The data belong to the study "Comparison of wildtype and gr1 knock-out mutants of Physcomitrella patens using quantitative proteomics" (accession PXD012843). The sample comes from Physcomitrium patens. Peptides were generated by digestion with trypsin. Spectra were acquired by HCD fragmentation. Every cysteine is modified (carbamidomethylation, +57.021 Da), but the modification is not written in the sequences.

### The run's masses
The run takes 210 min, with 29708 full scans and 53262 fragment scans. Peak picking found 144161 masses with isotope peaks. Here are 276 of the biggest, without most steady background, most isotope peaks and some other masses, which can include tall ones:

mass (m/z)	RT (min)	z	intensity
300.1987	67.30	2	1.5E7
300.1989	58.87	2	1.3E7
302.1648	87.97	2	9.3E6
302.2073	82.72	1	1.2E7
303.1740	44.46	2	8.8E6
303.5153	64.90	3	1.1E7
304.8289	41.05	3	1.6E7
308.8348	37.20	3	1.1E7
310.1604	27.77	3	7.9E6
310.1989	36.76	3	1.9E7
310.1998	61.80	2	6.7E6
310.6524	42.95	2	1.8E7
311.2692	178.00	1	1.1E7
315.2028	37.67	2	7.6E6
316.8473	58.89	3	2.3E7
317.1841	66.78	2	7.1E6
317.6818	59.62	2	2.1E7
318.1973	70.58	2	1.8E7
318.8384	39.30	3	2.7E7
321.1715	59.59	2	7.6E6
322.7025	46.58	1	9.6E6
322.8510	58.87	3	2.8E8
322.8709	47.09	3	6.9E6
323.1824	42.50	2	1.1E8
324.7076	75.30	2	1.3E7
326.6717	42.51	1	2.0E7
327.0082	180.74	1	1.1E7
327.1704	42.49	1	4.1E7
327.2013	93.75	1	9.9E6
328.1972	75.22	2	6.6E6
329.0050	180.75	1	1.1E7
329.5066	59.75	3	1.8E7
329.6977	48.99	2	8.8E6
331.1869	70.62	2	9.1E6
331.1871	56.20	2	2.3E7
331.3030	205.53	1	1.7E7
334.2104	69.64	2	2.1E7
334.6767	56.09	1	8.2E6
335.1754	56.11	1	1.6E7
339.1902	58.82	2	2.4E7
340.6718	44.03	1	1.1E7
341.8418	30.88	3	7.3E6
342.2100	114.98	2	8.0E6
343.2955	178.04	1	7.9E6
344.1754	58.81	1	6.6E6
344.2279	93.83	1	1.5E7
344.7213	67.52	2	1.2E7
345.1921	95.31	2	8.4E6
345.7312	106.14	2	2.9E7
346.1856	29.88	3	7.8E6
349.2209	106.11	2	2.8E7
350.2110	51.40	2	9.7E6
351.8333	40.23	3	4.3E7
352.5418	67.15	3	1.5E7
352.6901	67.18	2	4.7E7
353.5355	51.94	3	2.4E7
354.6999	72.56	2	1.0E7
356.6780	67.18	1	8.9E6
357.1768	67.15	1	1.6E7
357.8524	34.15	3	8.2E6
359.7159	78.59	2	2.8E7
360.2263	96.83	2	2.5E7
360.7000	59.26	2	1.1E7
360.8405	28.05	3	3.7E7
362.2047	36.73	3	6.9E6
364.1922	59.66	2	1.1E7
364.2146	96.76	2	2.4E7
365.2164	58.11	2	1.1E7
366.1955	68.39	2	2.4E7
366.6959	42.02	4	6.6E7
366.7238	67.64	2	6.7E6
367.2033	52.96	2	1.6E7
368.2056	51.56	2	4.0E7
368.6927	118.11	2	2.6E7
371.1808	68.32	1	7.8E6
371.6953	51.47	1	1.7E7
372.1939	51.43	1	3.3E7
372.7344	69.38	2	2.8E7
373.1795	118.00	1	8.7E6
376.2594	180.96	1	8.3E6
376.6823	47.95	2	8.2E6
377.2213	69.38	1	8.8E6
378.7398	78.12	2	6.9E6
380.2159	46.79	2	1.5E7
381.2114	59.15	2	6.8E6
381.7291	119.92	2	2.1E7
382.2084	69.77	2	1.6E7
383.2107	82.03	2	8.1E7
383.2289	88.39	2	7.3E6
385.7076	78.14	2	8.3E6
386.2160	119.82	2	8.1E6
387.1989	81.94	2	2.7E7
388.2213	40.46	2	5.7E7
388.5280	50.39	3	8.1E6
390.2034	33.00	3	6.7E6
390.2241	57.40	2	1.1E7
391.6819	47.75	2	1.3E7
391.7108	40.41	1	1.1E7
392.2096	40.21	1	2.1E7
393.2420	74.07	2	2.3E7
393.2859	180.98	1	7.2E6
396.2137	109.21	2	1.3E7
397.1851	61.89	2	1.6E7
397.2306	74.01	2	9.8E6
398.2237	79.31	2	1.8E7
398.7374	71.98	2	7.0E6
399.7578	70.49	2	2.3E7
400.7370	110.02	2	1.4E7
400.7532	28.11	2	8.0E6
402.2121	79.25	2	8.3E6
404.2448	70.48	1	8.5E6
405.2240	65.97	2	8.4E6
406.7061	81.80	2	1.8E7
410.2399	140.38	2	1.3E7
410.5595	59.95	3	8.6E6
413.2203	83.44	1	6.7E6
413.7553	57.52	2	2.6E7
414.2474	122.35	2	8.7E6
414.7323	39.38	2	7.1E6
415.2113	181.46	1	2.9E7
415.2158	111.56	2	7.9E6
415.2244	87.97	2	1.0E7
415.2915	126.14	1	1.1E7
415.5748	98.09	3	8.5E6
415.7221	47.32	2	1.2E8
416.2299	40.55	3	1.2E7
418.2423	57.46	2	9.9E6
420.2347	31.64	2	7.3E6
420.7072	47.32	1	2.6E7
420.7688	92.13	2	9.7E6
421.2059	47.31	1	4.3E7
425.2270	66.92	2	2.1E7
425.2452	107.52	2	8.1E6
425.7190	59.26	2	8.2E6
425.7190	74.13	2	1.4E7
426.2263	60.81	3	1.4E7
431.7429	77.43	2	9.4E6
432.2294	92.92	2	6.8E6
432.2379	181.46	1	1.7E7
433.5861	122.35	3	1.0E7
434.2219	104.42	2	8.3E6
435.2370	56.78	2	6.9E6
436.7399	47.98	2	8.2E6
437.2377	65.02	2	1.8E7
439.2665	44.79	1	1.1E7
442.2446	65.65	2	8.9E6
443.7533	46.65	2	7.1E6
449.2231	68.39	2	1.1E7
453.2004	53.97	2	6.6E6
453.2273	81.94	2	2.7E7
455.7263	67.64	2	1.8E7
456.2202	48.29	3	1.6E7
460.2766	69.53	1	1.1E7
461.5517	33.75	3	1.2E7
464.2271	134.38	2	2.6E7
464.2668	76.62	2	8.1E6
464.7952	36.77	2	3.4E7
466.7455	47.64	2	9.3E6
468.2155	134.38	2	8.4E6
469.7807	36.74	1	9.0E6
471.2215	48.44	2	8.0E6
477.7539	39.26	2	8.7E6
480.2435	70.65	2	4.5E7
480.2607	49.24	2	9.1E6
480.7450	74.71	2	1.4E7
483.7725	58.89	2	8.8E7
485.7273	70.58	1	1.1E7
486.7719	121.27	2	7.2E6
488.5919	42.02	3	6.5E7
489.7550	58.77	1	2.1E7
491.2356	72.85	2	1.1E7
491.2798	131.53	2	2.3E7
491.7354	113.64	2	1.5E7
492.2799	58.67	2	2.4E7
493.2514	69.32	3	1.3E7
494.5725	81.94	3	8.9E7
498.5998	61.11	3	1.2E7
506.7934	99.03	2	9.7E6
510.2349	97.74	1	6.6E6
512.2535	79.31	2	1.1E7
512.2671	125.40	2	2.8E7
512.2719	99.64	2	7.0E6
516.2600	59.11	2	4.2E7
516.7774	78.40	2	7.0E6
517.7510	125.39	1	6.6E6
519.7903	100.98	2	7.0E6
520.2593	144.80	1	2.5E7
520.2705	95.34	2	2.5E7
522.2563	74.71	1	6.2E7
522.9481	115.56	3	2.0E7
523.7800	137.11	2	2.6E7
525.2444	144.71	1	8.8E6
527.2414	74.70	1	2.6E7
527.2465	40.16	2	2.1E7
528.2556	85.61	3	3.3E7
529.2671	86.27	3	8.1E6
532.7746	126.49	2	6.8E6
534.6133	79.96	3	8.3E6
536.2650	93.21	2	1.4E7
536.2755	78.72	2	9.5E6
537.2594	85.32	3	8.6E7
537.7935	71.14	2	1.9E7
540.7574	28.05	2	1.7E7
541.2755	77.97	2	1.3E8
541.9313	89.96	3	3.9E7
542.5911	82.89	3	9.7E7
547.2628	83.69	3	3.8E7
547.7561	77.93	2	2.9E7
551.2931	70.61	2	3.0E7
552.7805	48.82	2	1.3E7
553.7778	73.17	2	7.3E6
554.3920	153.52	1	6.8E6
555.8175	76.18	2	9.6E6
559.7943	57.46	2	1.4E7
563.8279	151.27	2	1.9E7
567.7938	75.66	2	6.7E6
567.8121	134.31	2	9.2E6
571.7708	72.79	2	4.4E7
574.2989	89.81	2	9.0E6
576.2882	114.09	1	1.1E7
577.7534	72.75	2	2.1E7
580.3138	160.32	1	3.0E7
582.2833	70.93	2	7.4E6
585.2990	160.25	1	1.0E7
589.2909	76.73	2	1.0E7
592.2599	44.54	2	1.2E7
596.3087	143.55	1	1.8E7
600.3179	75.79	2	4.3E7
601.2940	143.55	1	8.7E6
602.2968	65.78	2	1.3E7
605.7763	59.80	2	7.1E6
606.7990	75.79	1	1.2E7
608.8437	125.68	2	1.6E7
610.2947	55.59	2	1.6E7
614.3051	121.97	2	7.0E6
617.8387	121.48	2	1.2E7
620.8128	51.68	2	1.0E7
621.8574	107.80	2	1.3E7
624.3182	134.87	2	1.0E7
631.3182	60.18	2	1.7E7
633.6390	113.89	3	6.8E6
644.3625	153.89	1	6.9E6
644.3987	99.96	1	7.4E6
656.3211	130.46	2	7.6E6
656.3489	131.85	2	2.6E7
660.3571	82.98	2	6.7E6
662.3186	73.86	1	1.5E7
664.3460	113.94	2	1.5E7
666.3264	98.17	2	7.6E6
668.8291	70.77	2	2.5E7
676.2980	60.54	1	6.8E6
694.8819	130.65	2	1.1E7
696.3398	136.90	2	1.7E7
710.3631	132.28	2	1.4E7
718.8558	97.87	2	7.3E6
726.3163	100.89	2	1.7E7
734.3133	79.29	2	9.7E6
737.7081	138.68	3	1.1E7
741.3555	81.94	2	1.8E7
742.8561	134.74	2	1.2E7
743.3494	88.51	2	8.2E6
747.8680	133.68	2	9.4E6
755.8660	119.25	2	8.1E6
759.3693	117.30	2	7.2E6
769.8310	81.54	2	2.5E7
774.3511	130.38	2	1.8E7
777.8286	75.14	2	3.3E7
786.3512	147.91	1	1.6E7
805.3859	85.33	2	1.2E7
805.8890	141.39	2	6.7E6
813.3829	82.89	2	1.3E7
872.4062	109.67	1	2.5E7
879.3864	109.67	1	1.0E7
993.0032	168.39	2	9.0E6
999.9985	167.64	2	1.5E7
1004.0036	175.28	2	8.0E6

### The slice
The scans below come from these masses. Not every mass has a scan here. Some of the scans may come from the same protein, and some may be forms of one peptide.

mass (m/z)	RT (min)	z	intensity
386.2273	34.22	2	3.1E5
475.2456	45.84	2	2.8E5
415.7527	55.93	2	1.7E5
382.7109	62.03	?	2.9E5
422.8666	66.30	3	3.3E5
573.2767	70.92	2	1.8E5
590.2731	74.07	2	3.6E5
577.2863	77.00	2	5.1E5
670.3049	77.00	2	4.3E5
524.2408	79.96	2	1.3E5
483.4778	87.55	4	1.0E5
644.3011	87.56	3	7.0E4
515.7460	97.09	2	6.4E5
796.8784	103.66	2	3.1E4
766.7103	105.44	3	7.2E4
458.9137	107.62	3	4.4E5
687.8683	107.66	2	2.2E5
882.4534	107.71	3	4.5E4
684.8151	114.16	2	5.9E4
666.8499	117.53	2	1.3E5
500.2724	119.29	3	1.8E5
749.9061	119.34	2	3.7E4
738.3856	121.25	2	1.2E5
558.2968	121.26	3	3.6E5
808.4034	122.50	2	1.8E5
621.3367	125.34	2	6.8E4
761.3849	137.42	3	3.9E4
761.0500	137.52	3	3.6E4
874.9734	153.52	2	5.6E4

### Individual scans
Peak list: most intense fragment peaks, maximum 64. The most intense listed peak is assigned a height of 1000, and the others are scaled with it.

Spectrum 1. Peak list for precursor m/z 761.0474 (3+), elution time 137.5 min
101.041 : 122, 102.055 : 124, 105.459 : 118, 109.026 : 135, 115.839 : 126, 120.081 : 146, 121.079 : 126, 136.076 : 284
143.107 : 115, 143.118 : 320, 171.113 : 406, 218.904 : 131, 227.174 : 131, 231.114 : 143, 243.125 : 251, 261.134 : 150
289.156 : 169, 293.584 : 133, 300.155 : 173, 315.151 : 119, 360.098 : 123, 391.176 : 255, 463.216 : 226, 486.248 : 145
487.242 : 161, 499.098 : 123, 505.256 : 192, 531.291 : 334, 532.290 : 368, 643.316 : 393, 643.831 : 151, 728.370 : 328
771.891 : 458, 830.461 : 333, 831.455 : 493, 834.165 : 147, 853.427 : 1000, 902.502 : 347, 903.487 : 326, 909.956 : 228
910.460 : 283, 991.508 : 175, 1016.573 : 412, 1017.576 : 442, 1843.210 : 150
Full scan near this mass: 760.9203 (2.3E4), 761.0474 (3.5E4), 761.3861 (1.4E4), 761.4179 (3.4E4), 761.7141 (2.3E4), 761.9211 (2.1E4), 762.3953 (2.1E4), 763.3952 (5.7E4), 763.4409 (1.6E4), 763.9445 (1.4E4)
Interpretation: AVEYLYSGIPESAEMRPVGGR
ID confidence: good
Peaks accounted for: y12++ at 643.316 | y14++ at 728.370 | y15++ at 771.891 | y16++ at 853.427 | y17++ at 909.956 | y18++ at 991.508 | b2 at 171.113 | b3 at 300.155 | b4 at 463.216 | a2 at 143.118 | Imm-E at 102.055 | Imm-Y at 136.076 | y17++ M+1 at 910.460

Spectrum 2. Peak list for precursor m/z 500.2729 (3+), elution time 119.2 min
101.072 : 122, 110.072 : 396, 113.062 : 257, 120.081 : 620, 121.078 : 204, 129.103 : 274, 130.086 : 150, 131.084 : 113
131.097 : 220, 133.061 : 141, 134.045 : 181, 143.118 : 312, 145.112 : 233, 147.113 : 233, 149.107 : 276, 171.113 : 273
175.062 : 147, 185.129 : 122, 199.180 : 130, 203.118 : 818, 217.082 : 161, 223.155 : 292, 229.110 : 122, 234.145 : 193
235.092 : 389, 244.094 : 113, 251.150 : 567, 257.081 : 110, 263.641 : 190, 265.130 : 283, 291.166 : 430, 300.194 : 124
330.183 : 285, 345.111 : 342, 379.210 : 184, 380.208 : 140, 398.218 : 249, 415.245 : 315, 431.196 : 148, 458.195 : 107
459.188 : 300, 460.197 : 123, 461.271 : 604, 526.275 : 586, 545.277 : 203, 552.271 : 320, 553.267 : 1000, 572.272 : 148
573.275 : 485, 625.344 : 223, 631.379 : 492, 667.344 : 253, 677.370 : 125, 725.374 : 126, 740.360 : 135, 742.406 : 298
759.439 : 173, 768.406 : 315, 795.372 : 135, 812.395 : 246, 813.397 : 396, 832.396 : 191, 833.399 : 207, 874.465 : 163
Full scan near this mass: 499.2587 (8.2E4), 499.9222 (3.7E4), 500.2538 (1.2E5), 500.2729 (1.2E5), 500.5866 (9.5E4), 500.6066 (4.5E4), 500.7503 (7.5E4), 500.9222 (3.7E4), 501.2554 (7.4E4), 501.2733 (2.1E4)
Interpretation: HIFQVDQGLGIGSK
ID confidence: firm
Peaks accounted for: y1 at 147.113 | y2 at 234.145 | y3 at 291.166 | y5 at 461.271 | y7 at 631.379 | y8 at 759.439 | y9 at 874.465 | b2 at 251.150 | b3 at 398.218 | b4 at 526.275 | b4++ at 263.641 | b5 at 625.344 | b6 at 740.360 | y1-H2O at 129.103 | y1-NH3 at 130.086 | y8-NH3 at 742.406 | b3-H2O at 380.208 | a2 at 223.155 | Imm-Q at 101.072 | Imm-H at 110.072 | Imm-F at 120.081

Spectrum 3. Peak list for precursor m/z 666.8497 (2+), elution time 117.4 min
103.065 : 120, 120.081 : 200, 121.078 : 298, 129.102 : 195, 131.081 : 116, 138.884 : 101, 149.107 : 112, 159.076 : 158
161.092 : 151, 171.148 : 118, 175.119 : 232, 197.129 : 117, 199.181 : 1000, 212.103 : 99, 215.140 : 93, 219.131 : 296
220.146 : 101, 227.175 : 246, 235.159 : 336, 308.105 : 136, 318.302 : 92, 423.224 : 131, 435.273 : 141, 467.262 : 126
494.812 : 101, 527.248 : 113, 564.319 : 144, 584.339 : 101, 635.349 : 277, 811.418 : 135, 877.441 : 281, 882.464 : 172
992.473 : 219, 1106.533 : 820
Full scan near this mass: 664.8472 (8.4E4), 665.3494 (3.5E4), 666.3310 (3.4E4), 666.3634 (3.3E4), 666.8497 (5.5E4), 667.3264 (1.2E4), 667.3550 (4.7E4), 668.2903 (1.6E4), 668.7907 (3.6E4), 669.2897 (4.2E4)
Interpretation: LINDNQAEFLR
ID confidence: firm
Peaks accounted for: y1 at 175.119 | y3 at 435.273 | y4 at 564.319 | y5 at 635.349 | y7 at 877.441 | y8 at 992.473 | y9 at 1106.533 | b2 at 227.175 | a2 at 199.181 | Imm-F at 120.081

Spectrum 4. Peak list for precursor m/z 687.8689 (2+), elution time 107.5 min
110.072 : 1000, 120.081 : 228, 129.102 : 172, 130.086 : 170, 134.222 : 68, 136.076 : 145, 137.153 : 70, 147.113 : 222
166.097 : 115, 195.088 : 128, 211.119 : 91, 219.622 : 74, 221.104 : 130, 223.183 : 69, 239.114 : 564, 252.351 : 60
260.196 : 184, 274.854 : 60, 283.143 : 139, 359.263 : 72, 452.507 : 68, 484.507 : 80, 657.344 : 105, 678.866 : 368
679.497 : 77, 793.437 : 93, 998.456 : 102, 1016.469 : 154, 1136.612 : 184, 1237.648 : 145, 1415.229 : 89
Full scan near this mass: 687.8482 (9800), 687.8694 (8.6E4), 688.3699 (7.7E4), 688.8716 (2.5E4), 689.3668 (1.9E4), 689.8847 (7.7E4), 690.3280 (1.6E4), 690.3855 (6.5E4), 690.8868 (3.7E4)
Interpretation: HTTIEFTGEVLK
ID confidence: firm
Peaks accounted for: y1 at 147.113 | y2 at 260.196 | y3 at 359.263 | y7 at 793.437 | y10 at 1136.612 | y11 at 1237.648 | b2 at 239.114 | b9 at 1016.469 | y1-H2O at 129.102 | y1-NH3 at 130.086 | b2-H2O at 221.104 | b9-H2O at 998.456 | a2 at 211.119 | parent-H2O++ at 678.866 | Imm-H at 110.072 | Imm-F at 120.081

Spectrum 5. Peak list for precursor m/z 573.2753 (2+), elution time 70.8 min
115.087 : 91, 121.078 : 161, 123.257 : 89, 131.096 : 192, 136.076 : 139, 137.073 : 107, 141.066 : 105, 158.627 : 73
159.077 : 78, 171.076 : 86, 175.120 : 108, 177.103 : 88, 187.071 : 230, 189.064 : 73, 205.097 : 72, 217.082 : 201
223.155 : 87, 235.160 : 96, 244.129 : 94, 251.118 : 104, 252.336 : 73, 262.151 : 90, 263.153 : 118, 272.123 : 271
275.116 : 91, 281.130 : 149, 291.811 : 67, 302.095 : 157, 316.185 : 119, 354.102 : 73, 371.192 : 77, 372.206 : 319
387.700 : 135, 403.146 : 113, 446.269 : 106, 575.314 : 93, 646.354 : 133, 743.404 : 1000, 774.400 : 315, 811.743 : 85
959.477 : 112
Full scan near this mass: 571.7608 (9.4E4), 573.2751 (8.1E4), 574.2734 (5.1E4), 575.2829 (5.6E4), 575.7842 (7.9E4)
Interpretation: ADDTPAELASR
ID confidence: firm
Peaks accounted for: y1 at 175.120 | y2 at 262.151 | y4 at 446.269 | y5 at 575.314 | y6 at 646.354 | y7 at 743.404 | y7++ at 372.206 | y9 at 959.477 | b2 at 187.071 | b3 at 302.095 | b4 at 403.146 | a2 at 159.077 | internal-DT at 217.082

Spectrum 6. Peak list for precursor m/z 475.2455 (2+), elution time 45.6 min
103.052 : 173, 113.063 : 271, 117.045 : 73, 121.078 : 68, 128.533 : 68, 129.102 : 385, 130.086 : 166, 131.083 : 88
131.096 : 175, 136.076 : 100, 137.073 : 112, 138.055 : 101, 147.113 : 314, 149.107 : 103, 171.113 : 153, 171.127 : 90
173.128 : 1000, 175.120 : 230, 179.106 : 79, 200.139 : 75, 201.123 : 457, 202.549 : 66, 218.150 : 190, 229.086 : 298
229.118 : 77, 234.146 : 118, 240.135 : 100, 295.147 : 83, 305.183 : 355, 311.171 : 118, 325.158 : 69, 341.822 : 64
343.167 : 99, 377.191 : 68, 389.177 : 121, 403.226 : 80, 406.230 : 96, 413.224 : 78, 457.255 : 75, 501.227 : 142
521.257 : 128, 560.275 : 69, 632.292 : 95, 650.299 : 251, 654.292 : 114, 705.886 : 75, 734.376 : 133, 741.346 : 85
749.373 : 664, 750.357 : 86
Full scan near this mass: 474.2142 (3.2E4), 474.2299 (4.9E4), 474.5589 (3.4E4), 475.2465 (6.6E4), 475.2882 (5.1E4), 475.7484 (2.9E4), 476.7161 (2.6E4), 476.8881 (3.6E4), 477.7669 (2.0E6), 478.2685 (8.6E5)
Interpretation: SLVEDTASK
ID confidence: firm
Peaks accounted for: y1 at 147.113 | y2 at 234.146 | y3 at 305.183 | y4 at 406.230 | y5 at 521.257 | y6 at 650.299 | y7 at 749.373 | b2 at 201.123 | y1-H2O at 129.102 | y1-NH3 at 130.086 | y6-H2O at 632.292 | a2 at 173.128 | internal-VE at 229.118

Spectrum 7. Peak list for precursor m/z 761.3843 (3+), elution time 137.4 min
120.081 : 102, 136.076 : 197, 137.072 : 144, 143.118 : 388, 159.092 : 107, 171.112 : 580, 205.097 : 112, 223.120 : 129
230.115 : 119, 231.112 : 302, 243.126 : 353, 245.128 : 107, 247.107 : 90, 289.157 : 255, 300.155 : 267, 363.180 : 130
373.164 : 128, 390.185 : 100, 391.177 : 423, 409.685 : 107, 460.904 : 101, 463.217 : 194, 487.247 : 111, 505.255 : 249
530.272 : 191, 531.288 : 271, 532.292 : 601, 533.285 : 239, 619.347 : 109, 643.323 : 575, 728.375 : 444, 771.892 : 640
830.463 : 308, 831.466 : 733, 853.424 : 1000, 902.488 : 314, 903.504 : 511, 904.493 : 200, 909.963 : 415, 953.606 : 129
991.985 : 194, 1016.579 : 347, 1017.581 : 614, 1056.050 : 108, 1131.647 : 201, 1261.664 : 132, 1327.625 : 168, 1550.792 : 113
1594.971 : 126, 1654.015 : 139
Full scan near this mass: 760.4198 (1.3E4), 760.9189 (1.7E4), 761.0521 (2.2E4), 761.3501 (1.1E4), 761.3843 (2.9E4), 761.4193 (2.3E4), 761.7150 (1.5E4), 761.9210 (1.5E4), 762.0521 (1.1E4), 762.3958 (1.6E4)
Interpretation: AVEYLYSGIPESAEMRPVGGR as its M+1 isotope
ID confidence: good
Peaks accounted for: y3 at 289.157 | y10++ at 530.272 | y12++ at 643.323 | y14++ at 728.375 | y15++ at 771.892 | y16++ at 853.424 | y17++ at 909.963 | b2 at 171.112 | b3 at 300.155 | b4 at 463.217 | a2 at 143.118 | Imm-Y at 136.076

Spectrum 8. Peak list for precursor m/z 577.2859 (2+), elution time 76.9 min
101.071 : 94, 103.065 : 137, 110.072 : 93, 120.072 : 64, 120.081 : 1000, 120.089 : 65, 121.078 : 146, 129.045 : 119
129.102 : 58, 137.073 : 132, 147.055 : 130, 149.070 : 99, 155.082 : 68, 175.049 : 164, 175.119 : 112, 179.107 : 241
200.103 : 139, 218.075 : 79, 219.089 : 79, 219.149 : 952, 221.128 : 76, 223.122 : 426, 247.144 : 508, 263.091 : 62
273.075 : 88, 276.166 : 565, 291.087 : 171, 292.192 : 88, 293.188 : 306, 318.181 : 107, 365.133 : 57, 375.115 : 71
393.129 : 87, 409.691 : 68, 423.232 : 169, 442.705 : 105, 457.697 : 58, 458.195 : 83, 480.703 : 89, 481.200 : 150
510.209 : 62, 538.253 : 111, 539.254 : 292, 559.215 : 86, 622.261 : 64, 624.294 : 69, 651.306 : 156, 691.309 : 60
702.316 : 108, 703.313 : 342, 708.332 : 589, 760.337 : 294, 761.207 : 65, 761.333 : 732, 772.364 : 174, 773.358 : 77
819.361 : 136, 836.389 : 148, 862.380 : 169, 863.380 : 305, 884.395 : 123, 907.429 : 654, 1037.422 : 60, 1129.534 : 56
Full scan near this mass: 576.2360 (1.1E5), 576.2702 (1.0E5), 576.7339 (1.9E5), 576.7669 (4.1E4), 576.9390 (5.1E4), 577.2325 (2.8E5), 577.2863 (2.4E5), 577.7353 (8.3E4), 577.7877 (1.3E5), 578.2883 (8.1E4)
Interpretation: FVAQGPYDTR
ID confidence: firm
Peaks accounted for: y1 at 175.119 | y2 at 276.166 | y5 at 651.306 | y6 at 708.332 | y7 at 836.389 | y8 at 907.429 | b2 at 247.144 | b3 at 318.181 | y6-NH3 at 691.309 | y7-NH3 at 819.361 | y7-H2O++ at 409.691 | a2 at 219.149 | internal-GP at 155.082 | internal-AQ at 200.103 | Imm-Q at 101.071 | Imm-F at 120.081

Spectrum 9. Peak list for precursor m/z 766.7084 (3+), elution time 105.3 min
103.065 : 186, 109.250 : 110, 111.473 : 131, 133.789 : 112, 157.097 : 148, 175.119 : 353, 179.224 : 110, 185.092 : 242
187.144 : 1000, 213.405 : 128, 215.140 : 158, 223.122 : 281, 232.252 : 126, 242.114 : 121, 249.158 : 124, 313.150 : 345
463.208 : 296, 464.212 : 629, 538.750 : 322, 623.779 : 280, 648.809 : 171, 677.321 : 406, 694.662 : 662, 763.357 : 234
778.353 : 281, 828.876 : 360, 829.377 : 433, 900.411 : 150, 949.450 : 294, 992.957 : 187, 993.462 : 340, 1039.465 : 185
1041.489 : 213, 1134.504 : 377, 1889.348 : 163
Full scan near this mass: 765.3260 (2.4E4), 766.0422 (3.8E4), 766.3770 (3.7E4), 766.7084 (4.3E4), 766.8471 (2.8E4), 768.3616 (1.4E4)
Interpretation: TLPSGALTSDGPPTTHSDTGIDR as its M+2 isotope
ID confidence: good
Peaks accounted for: y1 at 175.119 | y7 at 763.357 | y8 at 900.411 | y12++ at 648.809 | y13++ at 677.321 | y15++ at 778.353 | y16++ at 828.876 | y19++ at 949.450 | y20++ at 992.957 | y21++ at 1041.489 | y21+++ at 694.662 | b2 at 215.140 | a2 at 187.144 | internal-PSG at 242.114 | internal-PSGA at 313.150 | y16++ M+1 at 829.377 | y20++ M+1 at 993.462

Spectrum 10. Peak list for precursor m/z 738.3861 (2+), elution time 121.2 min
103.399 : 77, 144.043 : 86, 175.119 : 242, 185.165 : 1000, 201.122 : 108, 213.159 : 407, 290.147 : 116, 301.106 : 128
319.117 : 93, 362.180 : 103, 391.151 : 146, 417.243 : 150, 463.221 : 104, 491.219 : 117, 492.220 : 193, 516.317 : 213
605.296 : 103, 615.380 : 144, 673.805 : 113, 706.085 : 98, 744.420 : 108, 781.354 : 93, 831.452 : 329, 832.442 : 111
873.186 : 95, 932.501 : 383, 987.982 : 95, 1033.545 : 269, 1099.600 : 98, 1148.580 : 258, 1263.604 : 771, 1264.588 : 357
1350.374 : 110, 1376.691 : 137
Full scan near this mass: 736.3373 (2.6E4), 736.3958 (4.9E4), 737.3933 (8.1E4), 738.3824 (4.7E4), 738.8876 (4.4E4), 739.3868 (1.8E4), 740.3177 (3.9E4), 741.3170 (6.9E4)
Interpretation: VLDDTTSEVVLER
ID confidence: firm
Peaks accounted for: y1 at 175.119 | y3 at 417.243 | y4 at 516.317 | y5 at 615.380 | y6 at 744.420 | y7 at 831.452 | y8 at 932.501 | y9 at 1033.545 | y10 at 1148.580 | y11 at 1263.604 | y12 at 1376.691 | b2 at 213.159 | a2 at 185.165

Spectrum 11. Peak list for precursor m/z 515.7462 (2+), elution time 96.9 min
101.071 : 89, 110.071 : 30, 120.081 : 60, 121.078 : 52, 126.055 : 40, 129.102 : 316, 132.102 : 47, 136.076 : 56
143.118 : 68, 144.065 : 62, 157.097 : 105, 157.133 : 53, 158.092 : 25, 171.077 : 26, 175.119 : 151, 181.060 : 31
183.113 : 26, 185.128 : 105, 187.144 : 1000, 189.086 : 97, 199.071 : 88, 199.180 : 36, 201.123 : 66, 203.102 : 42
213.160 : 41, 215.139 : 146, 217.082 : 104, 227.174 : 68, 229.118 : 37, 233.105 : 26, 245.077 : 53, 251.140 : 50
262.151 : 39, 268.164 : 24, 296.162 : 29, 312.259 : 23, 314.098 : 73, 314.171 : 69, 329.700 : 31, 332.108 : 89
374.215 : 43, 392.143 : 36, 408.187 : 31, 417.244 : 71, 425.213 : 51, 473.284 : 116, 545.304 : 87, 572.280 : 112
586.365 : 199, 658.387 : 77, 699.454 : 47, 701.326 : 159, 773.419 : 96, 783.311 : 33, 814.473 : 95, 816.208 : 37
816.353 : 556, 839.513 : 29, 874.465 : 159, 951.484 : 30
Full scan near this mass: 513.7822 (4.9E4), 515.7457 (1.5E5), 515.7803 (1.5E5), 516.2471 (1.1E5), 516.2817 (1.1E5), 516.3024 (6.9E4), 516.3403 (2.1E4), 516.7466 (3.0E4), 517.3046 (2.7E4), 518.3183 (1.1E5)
Interpretation: TLDEFYSR
ID confidence: firm
Peaks accounted for: y1 at 175.119 | y2 at 262.151 | y3 at 425.213 | y4 at 572.280 | y5 at 701.326 | y6 at 816.353 | b2 at 215.139 | y1-NH3 at 158.092 | y3-NH3 at 408.187 | a2 at 187.144 | internal-LD-CO at 201.123 | internal-DE-CO at 217.082 | internal-LD at 229.118 | internal-DE at 245.077 | internal-DEF at 392.143 | Imm-F at 120.081 | Imm-Y at 136.076

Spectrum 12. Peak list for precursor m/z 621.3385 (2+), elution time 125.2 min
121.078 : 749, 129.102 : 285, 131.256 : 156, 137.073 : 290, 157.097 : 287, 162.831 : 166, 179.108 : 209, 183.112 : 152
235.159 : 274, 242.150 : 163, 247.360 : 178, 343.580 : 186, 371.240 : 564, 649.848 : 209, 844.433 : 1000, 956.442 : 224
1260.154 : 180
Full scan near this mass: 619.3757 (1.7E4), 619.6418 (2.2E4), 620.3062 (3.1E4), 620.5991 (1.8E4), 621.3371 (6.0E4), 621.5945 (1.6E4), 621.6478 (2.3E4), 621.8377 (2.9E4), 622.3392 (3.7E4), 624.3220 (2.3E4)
Interpretation: GVIQPNFDPVR
ID confidence: good
Peaks accounted for: y3 at 371.240 | y7 at 844.433 | b2 at 157.097 | a2 at 129.102 | internal-IQ at 242.150

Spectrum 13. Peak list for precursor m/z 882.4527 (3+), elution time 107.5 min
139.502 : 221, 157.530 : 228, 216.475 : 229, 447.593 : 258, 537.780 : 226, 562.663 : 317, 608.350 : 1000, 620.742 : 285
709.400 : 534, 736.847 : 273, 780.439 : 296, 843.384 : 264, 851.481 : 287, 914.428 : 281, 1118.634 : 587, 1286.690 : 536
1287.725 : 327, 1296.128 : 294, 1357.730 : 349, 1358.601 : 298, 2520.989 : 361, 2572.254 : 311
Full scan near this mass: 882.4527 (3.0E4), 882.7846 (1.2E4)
Interpretation: TGAGASPPSSSGTTQAPAPVAAATPPAPAR as its M+1 isotope
ID confidence: tentative
Peaks accounted for: y6 at 608.350 | y7 at 709.400 | y8 at 780.439 | y9 at 851.481 | y12 at 1118.634 | b16 at 1358.601

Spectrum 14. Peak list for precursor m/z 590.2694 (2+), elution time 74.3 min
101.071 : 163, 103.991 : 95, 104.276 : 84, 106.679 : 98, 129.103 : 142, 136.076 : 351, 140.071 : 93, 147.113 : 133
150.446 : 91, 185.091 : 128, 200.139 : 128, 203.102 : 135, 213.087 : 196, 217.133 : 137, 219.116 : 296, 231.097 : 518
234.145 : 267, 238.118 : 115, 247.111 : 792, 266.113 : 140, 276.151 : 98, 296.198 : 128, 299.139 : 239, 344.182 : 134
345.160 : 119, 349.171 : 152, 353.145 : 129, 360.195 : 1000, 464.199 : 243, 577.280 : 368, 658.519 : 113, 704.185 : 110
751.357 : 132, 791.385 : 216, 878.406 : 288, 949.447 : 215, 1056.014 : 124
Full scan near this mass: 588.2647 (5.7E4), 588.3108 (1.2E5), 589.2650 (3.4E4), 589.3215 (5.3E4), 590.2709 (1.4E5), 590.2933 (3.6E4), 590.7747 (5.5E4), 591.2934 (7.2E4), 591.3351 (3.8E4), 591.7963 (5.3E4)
Interpretation: ETASDVLDDSK
ID confidence: good
Peaks accounted for: y1 at 147.113 | y2 at 234.145 | y3 at 349.171 | y4 at 464.199 | y5 at 577.280 | y7 at 791.385 | y8 at 878.406 | y9 at 949.447 | b2 at 231.097 | y1-H2O at 129.103 | b2-H2O at 213.087 | a2 at 203.102

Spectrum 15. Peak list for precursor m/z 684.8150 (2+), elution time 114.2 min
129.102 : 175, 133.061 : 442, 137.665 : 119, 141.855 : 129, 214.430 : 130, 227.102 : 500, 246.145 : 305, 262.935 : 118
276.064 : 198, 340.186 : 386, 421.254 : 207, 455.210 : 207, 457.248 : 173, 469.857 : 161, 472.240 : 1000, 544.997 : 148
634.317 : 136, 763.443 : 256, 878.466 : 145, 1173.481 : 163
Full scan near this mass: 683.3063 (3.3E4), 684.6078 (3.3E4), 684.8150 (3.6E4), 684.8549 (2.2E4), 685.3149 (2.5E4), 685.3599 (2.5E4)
Interpretation: DCNTDTGAIFVR
ID confidence: good
Peaks accounted for: y3 at 421.254 | y7 at 763.443 | y8 at 878.466 | b2 at 276.064

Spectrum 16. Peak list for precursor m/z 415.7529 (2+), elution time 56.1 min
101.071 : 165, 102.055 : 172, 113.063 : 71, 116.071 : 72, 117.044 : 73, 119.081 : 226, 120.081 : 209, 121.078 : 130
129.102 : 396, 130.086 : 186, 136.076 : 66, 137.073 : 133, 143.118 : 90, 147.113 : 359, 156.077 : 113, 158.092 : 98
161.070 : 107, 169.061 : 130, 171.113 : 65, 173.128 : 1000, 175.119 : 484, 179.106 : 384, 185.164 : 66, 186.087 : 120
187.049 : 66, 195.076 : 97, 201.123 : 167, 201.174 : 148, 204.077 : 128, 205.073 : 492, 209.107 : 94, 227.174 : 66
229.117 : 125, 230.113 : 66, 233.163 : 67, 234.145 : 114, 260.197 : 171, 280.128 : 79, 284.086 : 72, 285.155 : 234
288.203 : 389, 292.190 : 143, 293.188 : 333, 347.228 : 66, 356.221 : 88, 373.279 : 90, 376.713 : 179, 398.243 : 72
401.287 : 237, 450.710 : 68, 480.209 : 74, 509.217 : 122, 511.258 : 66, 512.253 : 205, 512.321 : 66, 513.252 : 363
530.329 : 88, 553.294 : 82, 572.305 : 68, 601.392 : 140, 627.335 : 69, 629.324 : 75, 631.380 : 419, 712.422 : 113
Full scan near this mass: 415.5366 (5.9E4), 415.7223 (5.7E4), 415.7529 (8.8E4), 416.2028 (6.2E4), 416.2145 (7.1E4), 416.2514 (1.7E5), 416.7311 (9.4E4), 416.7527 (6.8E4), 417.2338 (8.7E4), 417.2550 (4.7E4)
Interpretation: TQEVIIK
ID confidence: good
Peaks accounted for: y1 at 147.113 | y2 at 260.197 | y3 at 373.279 | y5 at 601.392 | b2 at 230.113 | y1-H2O at 129.102 | y1-NH3 at 130.086 | y5-H2O++ at 292.190 | y6-NH3 at 712.422 | y6-H2O++ at 356.221 | b5-H2O at 553.294 | Imm-Q at 101.071 | Imm-E at 102.055

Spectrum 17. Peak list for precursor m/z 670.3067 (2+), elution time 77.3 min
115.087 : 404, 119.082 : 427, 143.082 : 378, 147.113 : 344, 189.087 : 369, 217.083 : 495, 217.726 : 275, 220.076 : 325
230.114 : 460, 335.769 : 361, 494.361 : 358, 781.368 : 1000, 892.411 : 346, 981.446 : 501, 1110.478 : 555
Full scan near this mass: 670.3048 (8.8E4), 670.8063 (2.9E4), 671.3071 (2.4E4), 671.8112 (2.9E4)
Interpretation: AASEAEGEFDSVK
ID confidence: good
Peaks accounted for: y1 at 147.113 | y7 at 781.368 | y9 at 981.446 | y10 at 1110.478 | b2 at 143.082 | b3 at 230.114 | y8-H2O at 892.411 | a2 at 115.087 | internal-SE-CO at 189.087 | internal-SE at 217.083

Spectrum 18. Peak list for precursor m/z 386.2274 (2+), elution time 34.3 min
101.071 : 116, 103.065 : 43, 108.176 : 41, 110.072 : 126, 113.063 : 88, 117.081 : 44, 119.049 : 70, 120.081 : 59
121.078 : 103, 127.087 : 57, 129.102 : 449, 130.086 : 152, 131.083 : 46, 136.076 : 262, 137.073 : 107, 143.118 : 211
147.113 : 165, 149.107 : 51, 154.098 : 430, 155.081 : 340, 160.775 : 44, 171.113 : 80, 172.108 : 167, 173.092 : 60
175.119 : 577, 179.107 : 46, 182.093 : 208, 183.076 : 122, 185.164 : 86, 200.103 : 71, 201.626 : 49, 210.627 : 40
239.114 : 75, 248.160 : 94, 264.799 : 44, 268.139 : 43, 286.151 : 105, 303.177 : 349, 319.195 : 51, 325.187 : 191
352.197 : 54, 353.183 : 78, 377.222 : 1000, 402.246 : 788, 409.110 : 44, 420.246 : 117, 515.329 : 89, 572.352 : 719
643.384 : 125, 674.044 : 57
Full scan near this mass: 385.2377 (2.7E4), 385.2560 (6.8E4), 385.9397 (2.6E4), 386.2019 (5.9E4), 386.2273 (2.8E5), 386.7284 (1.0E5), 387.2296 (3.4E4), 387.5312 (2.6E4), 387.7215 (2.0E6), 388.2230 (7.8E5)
Interpretation: QAGLVQR
ID confidence: firm
Peaks accounted for: y1 at 175.119 | y2 at 303.177 | y3 at 402.246 | y4 at 515.329 | y5 at 572.352 | y6 at 643.384 | b2 at 200.103 | y2-NH3 at 286.151 | b2-H2O at 182.093 | b2-NH3 at 183.076 | b3-H2O at 239.114 | b4-H2O at 352.197 | b4-NH3 at 353.183 | a1 at 101.071 | a2 at 172.108 | parent-H2O++ at 377.222 | internal-GL-CO at 143.118 | internal-GL at 171.113

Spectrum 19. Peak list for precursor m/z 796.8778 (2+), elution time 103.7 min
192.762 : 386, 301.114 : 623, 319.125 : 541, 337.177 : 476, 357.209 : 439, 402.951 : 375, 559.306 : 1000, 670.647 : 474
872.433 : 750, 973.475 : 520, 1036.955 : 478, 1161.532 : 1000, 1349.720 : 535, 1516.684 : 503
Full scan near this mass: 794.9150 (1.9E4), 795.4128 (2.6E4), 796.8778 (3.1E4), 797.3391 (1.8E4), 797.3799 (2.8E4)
Interpretation: SSSGIGMTPSEPLDSK
ID confidence: good
Peaks accounted for: y5 at 559.306 | y8 at 872.433 | y9 at 973.475 | y11 at 1161.532 | b4 at 319.125 | b4-H2O at 301.114

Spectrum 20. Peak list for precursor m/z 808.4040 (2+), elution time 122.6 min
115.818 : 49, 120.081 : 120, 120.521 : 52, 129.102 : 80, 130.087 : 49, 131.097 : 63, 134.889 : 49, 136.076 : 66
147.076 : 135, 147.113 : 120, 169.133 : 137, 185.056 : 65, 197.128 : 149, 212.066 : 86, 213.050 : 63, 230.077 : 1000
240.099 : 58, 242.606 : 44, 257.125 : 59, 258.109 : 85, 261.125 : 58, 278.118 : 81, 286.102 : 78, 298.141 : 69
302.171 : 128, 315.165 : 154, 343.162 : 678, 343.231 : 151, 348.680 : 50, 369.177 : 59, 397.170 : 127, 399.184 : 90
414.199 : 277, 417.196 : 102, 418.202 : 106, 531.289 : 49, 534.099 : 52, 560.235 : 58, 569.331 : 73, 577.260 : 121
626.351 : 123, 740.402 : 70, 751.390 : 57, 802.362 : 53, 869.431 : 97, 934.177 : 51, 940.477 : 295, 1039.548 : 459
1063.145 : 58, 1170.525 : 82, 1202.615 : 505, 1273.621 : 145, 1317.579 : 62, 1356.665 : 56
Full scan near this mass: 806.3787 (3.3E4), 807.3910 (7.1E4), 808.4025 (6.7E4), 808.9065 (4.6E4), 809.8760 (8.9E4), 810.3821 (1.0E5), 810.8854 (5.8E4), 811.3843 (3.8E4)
Interpretation: DNLAYVAENGPEPVK
ID confidence: firm
Peaks accounted for: y1 at 147.113 | y3 at 343.231 | y5 at 569.331 | y6 at 626.351 | y7 at 740.402 | y8 at 869.431 | y9 at 940.477 | y10 at 1039.548 | y11 at 1202.615 | y12 at 1273.621 | b2 at 230.077 | b3 at 343.162 | b4 at 414.199 | b5 at 577.260 | y1-H2O at 129.102 | y1-NH3 at 130.087 | b2-H2O at 212.066 | b2-NH3 at 213.050 | b4-NH3 at 397.170 | b5-NH3 at 560.235 | a3 at 315.165 | internal-PV-CO at 169.133 | internal-PV at 197.128 | Imm-Y at 136.076

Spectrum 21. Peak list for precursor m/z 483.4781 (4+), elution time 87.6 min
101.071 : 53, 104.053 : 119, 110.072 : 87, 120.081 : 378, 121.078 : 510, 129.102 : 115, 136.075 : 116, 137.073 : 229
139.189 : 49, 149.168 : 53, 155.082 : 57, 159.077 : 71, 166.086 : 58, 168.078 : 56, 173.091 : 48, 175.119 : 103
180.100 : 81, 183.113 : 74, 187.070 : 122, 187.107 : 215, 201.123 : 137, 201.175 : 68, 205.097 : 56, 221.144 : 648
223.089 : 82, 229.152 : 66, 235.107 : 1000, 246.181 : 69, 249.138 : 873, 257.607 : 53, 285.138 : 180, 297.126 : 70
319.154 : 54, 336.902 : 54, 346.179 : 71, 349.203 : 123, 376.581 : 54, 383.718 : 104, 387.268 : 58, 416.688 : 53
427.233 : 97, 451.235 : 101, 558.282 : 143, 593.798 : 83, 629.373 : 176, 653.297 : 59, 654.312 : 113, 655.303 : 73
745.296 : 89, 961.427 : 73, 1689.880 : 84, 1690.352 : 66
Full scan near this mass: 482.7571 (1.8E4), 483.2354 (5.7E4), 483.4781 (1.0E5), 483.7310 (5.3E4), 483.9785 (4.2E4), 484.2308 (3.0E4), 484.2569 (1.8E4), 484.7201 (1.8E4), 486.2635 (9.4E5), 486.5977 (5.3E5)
Interpretation: KDEEGADAFDSHGLQVGR
ID confidence: good
Peaks accounted for: y1 at 175.119 | y6 at 629.373 | y7++ at 383.718 | y8++ at 427.233 | y10++ at 558.282 | y11++ at 593.798 | b7 at 745.296 | Imm-Q at 101.071 | Imm-H at 110.072 | Imm-F at 120.081

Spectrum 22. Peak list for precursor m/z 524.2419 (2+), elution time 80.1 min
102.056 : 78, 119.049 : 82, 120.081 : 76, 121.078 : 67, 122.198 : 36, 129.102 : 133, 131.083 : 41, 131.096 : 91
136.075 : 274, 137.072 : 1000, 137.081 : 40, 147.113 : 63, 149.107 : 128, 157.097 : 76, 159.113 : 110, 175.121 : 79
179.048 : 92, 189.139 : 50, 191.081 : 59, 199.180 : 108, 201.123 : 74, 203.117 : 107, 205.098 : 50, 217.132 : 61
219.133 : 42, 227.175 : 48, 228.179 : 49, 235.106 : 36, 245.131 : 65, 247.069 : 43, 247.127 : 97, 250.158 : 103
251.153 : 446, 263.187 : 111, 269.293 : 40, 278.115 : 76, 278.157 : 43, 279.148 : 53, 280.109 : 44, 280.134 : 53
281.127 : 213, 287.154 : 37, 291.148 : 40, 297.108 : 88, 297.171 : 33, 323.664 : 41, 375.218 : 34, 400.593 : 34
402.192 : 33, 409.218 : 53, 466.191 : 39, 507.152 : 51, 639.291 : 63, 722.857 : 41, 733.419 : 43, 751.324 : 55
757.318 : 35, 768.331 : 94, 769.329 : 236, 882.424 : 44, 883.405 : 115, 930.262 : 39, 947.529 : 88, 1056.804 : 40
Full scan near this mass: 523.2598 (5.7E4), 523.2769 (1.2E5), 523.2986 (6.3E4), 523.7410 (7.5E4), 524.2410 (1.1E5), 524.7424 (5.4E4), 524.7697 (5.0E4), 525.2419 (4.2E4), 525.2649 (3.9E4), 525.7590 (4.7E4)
Interpretation: no confident match

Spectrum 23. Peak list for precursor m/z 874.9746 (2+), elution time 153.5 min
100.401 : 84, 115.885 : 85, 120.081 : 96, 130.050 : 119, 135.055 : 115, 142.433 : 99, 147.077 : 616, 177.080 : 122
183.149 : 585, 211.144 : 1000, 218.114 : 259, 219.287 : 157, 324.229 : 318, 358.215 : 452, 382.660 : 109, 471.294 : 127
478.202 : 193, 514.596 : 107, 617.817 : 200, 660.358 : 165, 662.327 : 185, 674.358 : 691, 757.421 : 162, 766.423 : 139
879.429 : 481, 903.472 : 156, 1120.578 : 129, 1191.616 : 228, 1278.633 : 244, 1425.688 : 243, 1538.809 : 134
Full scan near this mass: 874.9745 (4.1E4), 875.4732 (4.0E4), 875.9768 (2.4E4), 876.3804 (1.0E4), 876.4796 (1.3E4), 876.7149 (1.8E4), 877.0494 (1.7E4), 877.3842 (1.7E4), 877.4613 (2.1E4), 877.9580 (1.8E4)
Interpretation: IPLFSAAGLPHNEIAAQ
ID confidence: firm
Peaks accounted for: y1 at 147.077 | y2 at 218.114 | y8 at 879.429 | y11 at 1120.578 | y12 at 1191.616 | y13 at 1278.633 | y14 at 1425.688 | y15 at 1538.809 | b2 at 211.144 | b3 at 324.229 | b4 at 471.294 | b8 at 757.421 | b13++ at 674.358 | b15++ at 766.423 | y1-NH3 at 130.050 | a2 at 183.149 | internal-PLF at 358.215 | internal-PHNE at 478.202 | internal-PHNEIA at 662.327 | Imm-F at 120.081

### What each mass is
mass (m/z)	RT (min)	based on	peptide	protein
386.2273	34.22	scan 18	QAGLVQR	Vacuolar proton pump subunit B (A0A2K1J004)
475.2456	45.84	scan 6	SLVEDTASK	Uncharacterized protein (A0A2K1ISI1)
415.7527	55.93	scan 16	TQEVIIK	Uncharacterized protein (A0A2K1KKS0)
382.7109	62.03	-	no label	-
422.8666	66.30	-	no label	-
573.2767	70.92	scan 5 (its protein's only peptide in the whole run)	ADDTPAELASR	phosphoribosylglycinamide formyltransferase 1 (A0A2K1JMG4) (rests on one peptide)
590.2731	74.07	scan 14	ETASDVLDDSK	Uncharacterized protein (A0A2K1ISI1)
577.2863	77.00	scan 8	FVAQGPYDTR	Vacuolar proton pump subunit B (A0A2K1J004)
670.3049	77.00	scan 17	AASEAEGEFDSVK	Uncharacterized protein (A0A2K1ISI1)
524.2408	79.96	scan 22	no label	-
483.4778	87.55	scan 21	KDEEGADAFDSHGLQVGR	Uncharacterized protein (A0A2K1KKS0)
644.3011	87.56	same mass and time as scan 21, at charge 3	KDEEGADAFDSHGLQVGR	Uncharacterized protein (A0A2K1KKS0)
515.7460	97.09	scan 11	TLDEFYSR	Vacuolar proton pump subunit B (A0A2K1J004)
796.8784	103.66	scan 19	SSSGIGMTPSEPLDSK	Uncharacterized protein (A0A2K1ISI1)
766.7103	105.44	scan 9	TLPSGALTSDGPPTTHSDTGIDR as its M+2 isotope	Uncharacterized protein (A0A2K1KKS0)
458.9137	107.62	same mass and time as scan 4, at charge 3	HTTIEFTGEVLK	Vacuolar proton pump subunit B (A0A2K1J004)
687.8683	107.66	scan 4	HTTIEFTGEVLK	Vacuolar proton pump subunit B (A0A2K1J004)
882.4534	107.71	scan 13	TGAGASPPSSSGTTQAPAPVAAATPPAPAR as its M+1 isotope (uncertain)	Ubiquitin receptor RAD23 (A0A2K1JY94), if the peptide is right
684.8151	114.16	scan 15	DCNTDTGAIFVR	Uncharacterized protein (A0A2K1KKS0)
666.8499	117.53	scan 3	LINDNQAEFLR	Ubiquitin receptor RAD23 (A0A2K1JY94)
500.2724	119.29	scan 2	HIFQVDQGLGIGSK	Uncharacterized protein (A0A2K1KKS0)
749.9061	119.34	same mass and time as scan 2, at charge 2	HIFQVDQGLGIGSK	Uncharacterized protein (A0A2K1KKS0)
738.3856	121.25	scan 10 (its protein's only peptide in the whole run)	VLDDTTSEVVLER	Signal peptidase complex subunit 2 (A0A7I4EGZ9) (rests on one peptide)
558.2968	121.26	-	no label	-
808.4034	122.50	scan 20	DNLAYVAENGPEPVK	Uncharacterized protein (A0A2K1ISI1)
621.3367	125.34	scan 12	GVIQPNFDPVR	indole-3-glycerol-phosphate synthase (A0A2K1K0H2)
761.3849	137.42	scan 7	AVEYLYSGIPESAEMRPVGGR as its M+1 isotope	Ubiquitin receptor RAD23 (A0A2K1JY94)
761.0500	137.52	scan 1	AVEYLYSGIPESAEMRPVGGR	Ubiquitin receptor RAD23 (A0A2K1JY94)
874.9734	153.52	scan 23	IPLFSAAGLPHNEIAAQ	Vacuolar proton pump subunit B (A0A2K1J004)

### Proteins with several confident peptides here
- Scans 1, 3 and 7: 2 peptides of Ubiquitin receptor RAD23 (LOC112287222, A0A2K1JY94). These scans cover residues 187-207 and 295-305 of its 382 residues. Scan 13 may belong here too.
- Scans 2, 9, 15, 16 and 21: 5 peptides of Uncharacterized protein (LOC112282634, A0A2K1KKS0). These scans cover residues 162-179, 407-413, 626-648, 673-686 and 824-835 of its 840 residues.
- Scans 4, 8, 11, 18 and 23: 5 peptides of Vacuolar proton pump subunit B (LOC112295585, A0A2K1J004). These scans cover residues 81-92, 161-177, 181-187, 439-448 and 476-483 of its 487 residues.
- Scans 6, 14, 17, 19 and 20: 5 peptides of Uncharacterized protein (LOC112274091, A0A2K1ISI1). These scans cover residues 75-90, 94-106, 118-128, 145-153 and 189-203 of its 346 residues.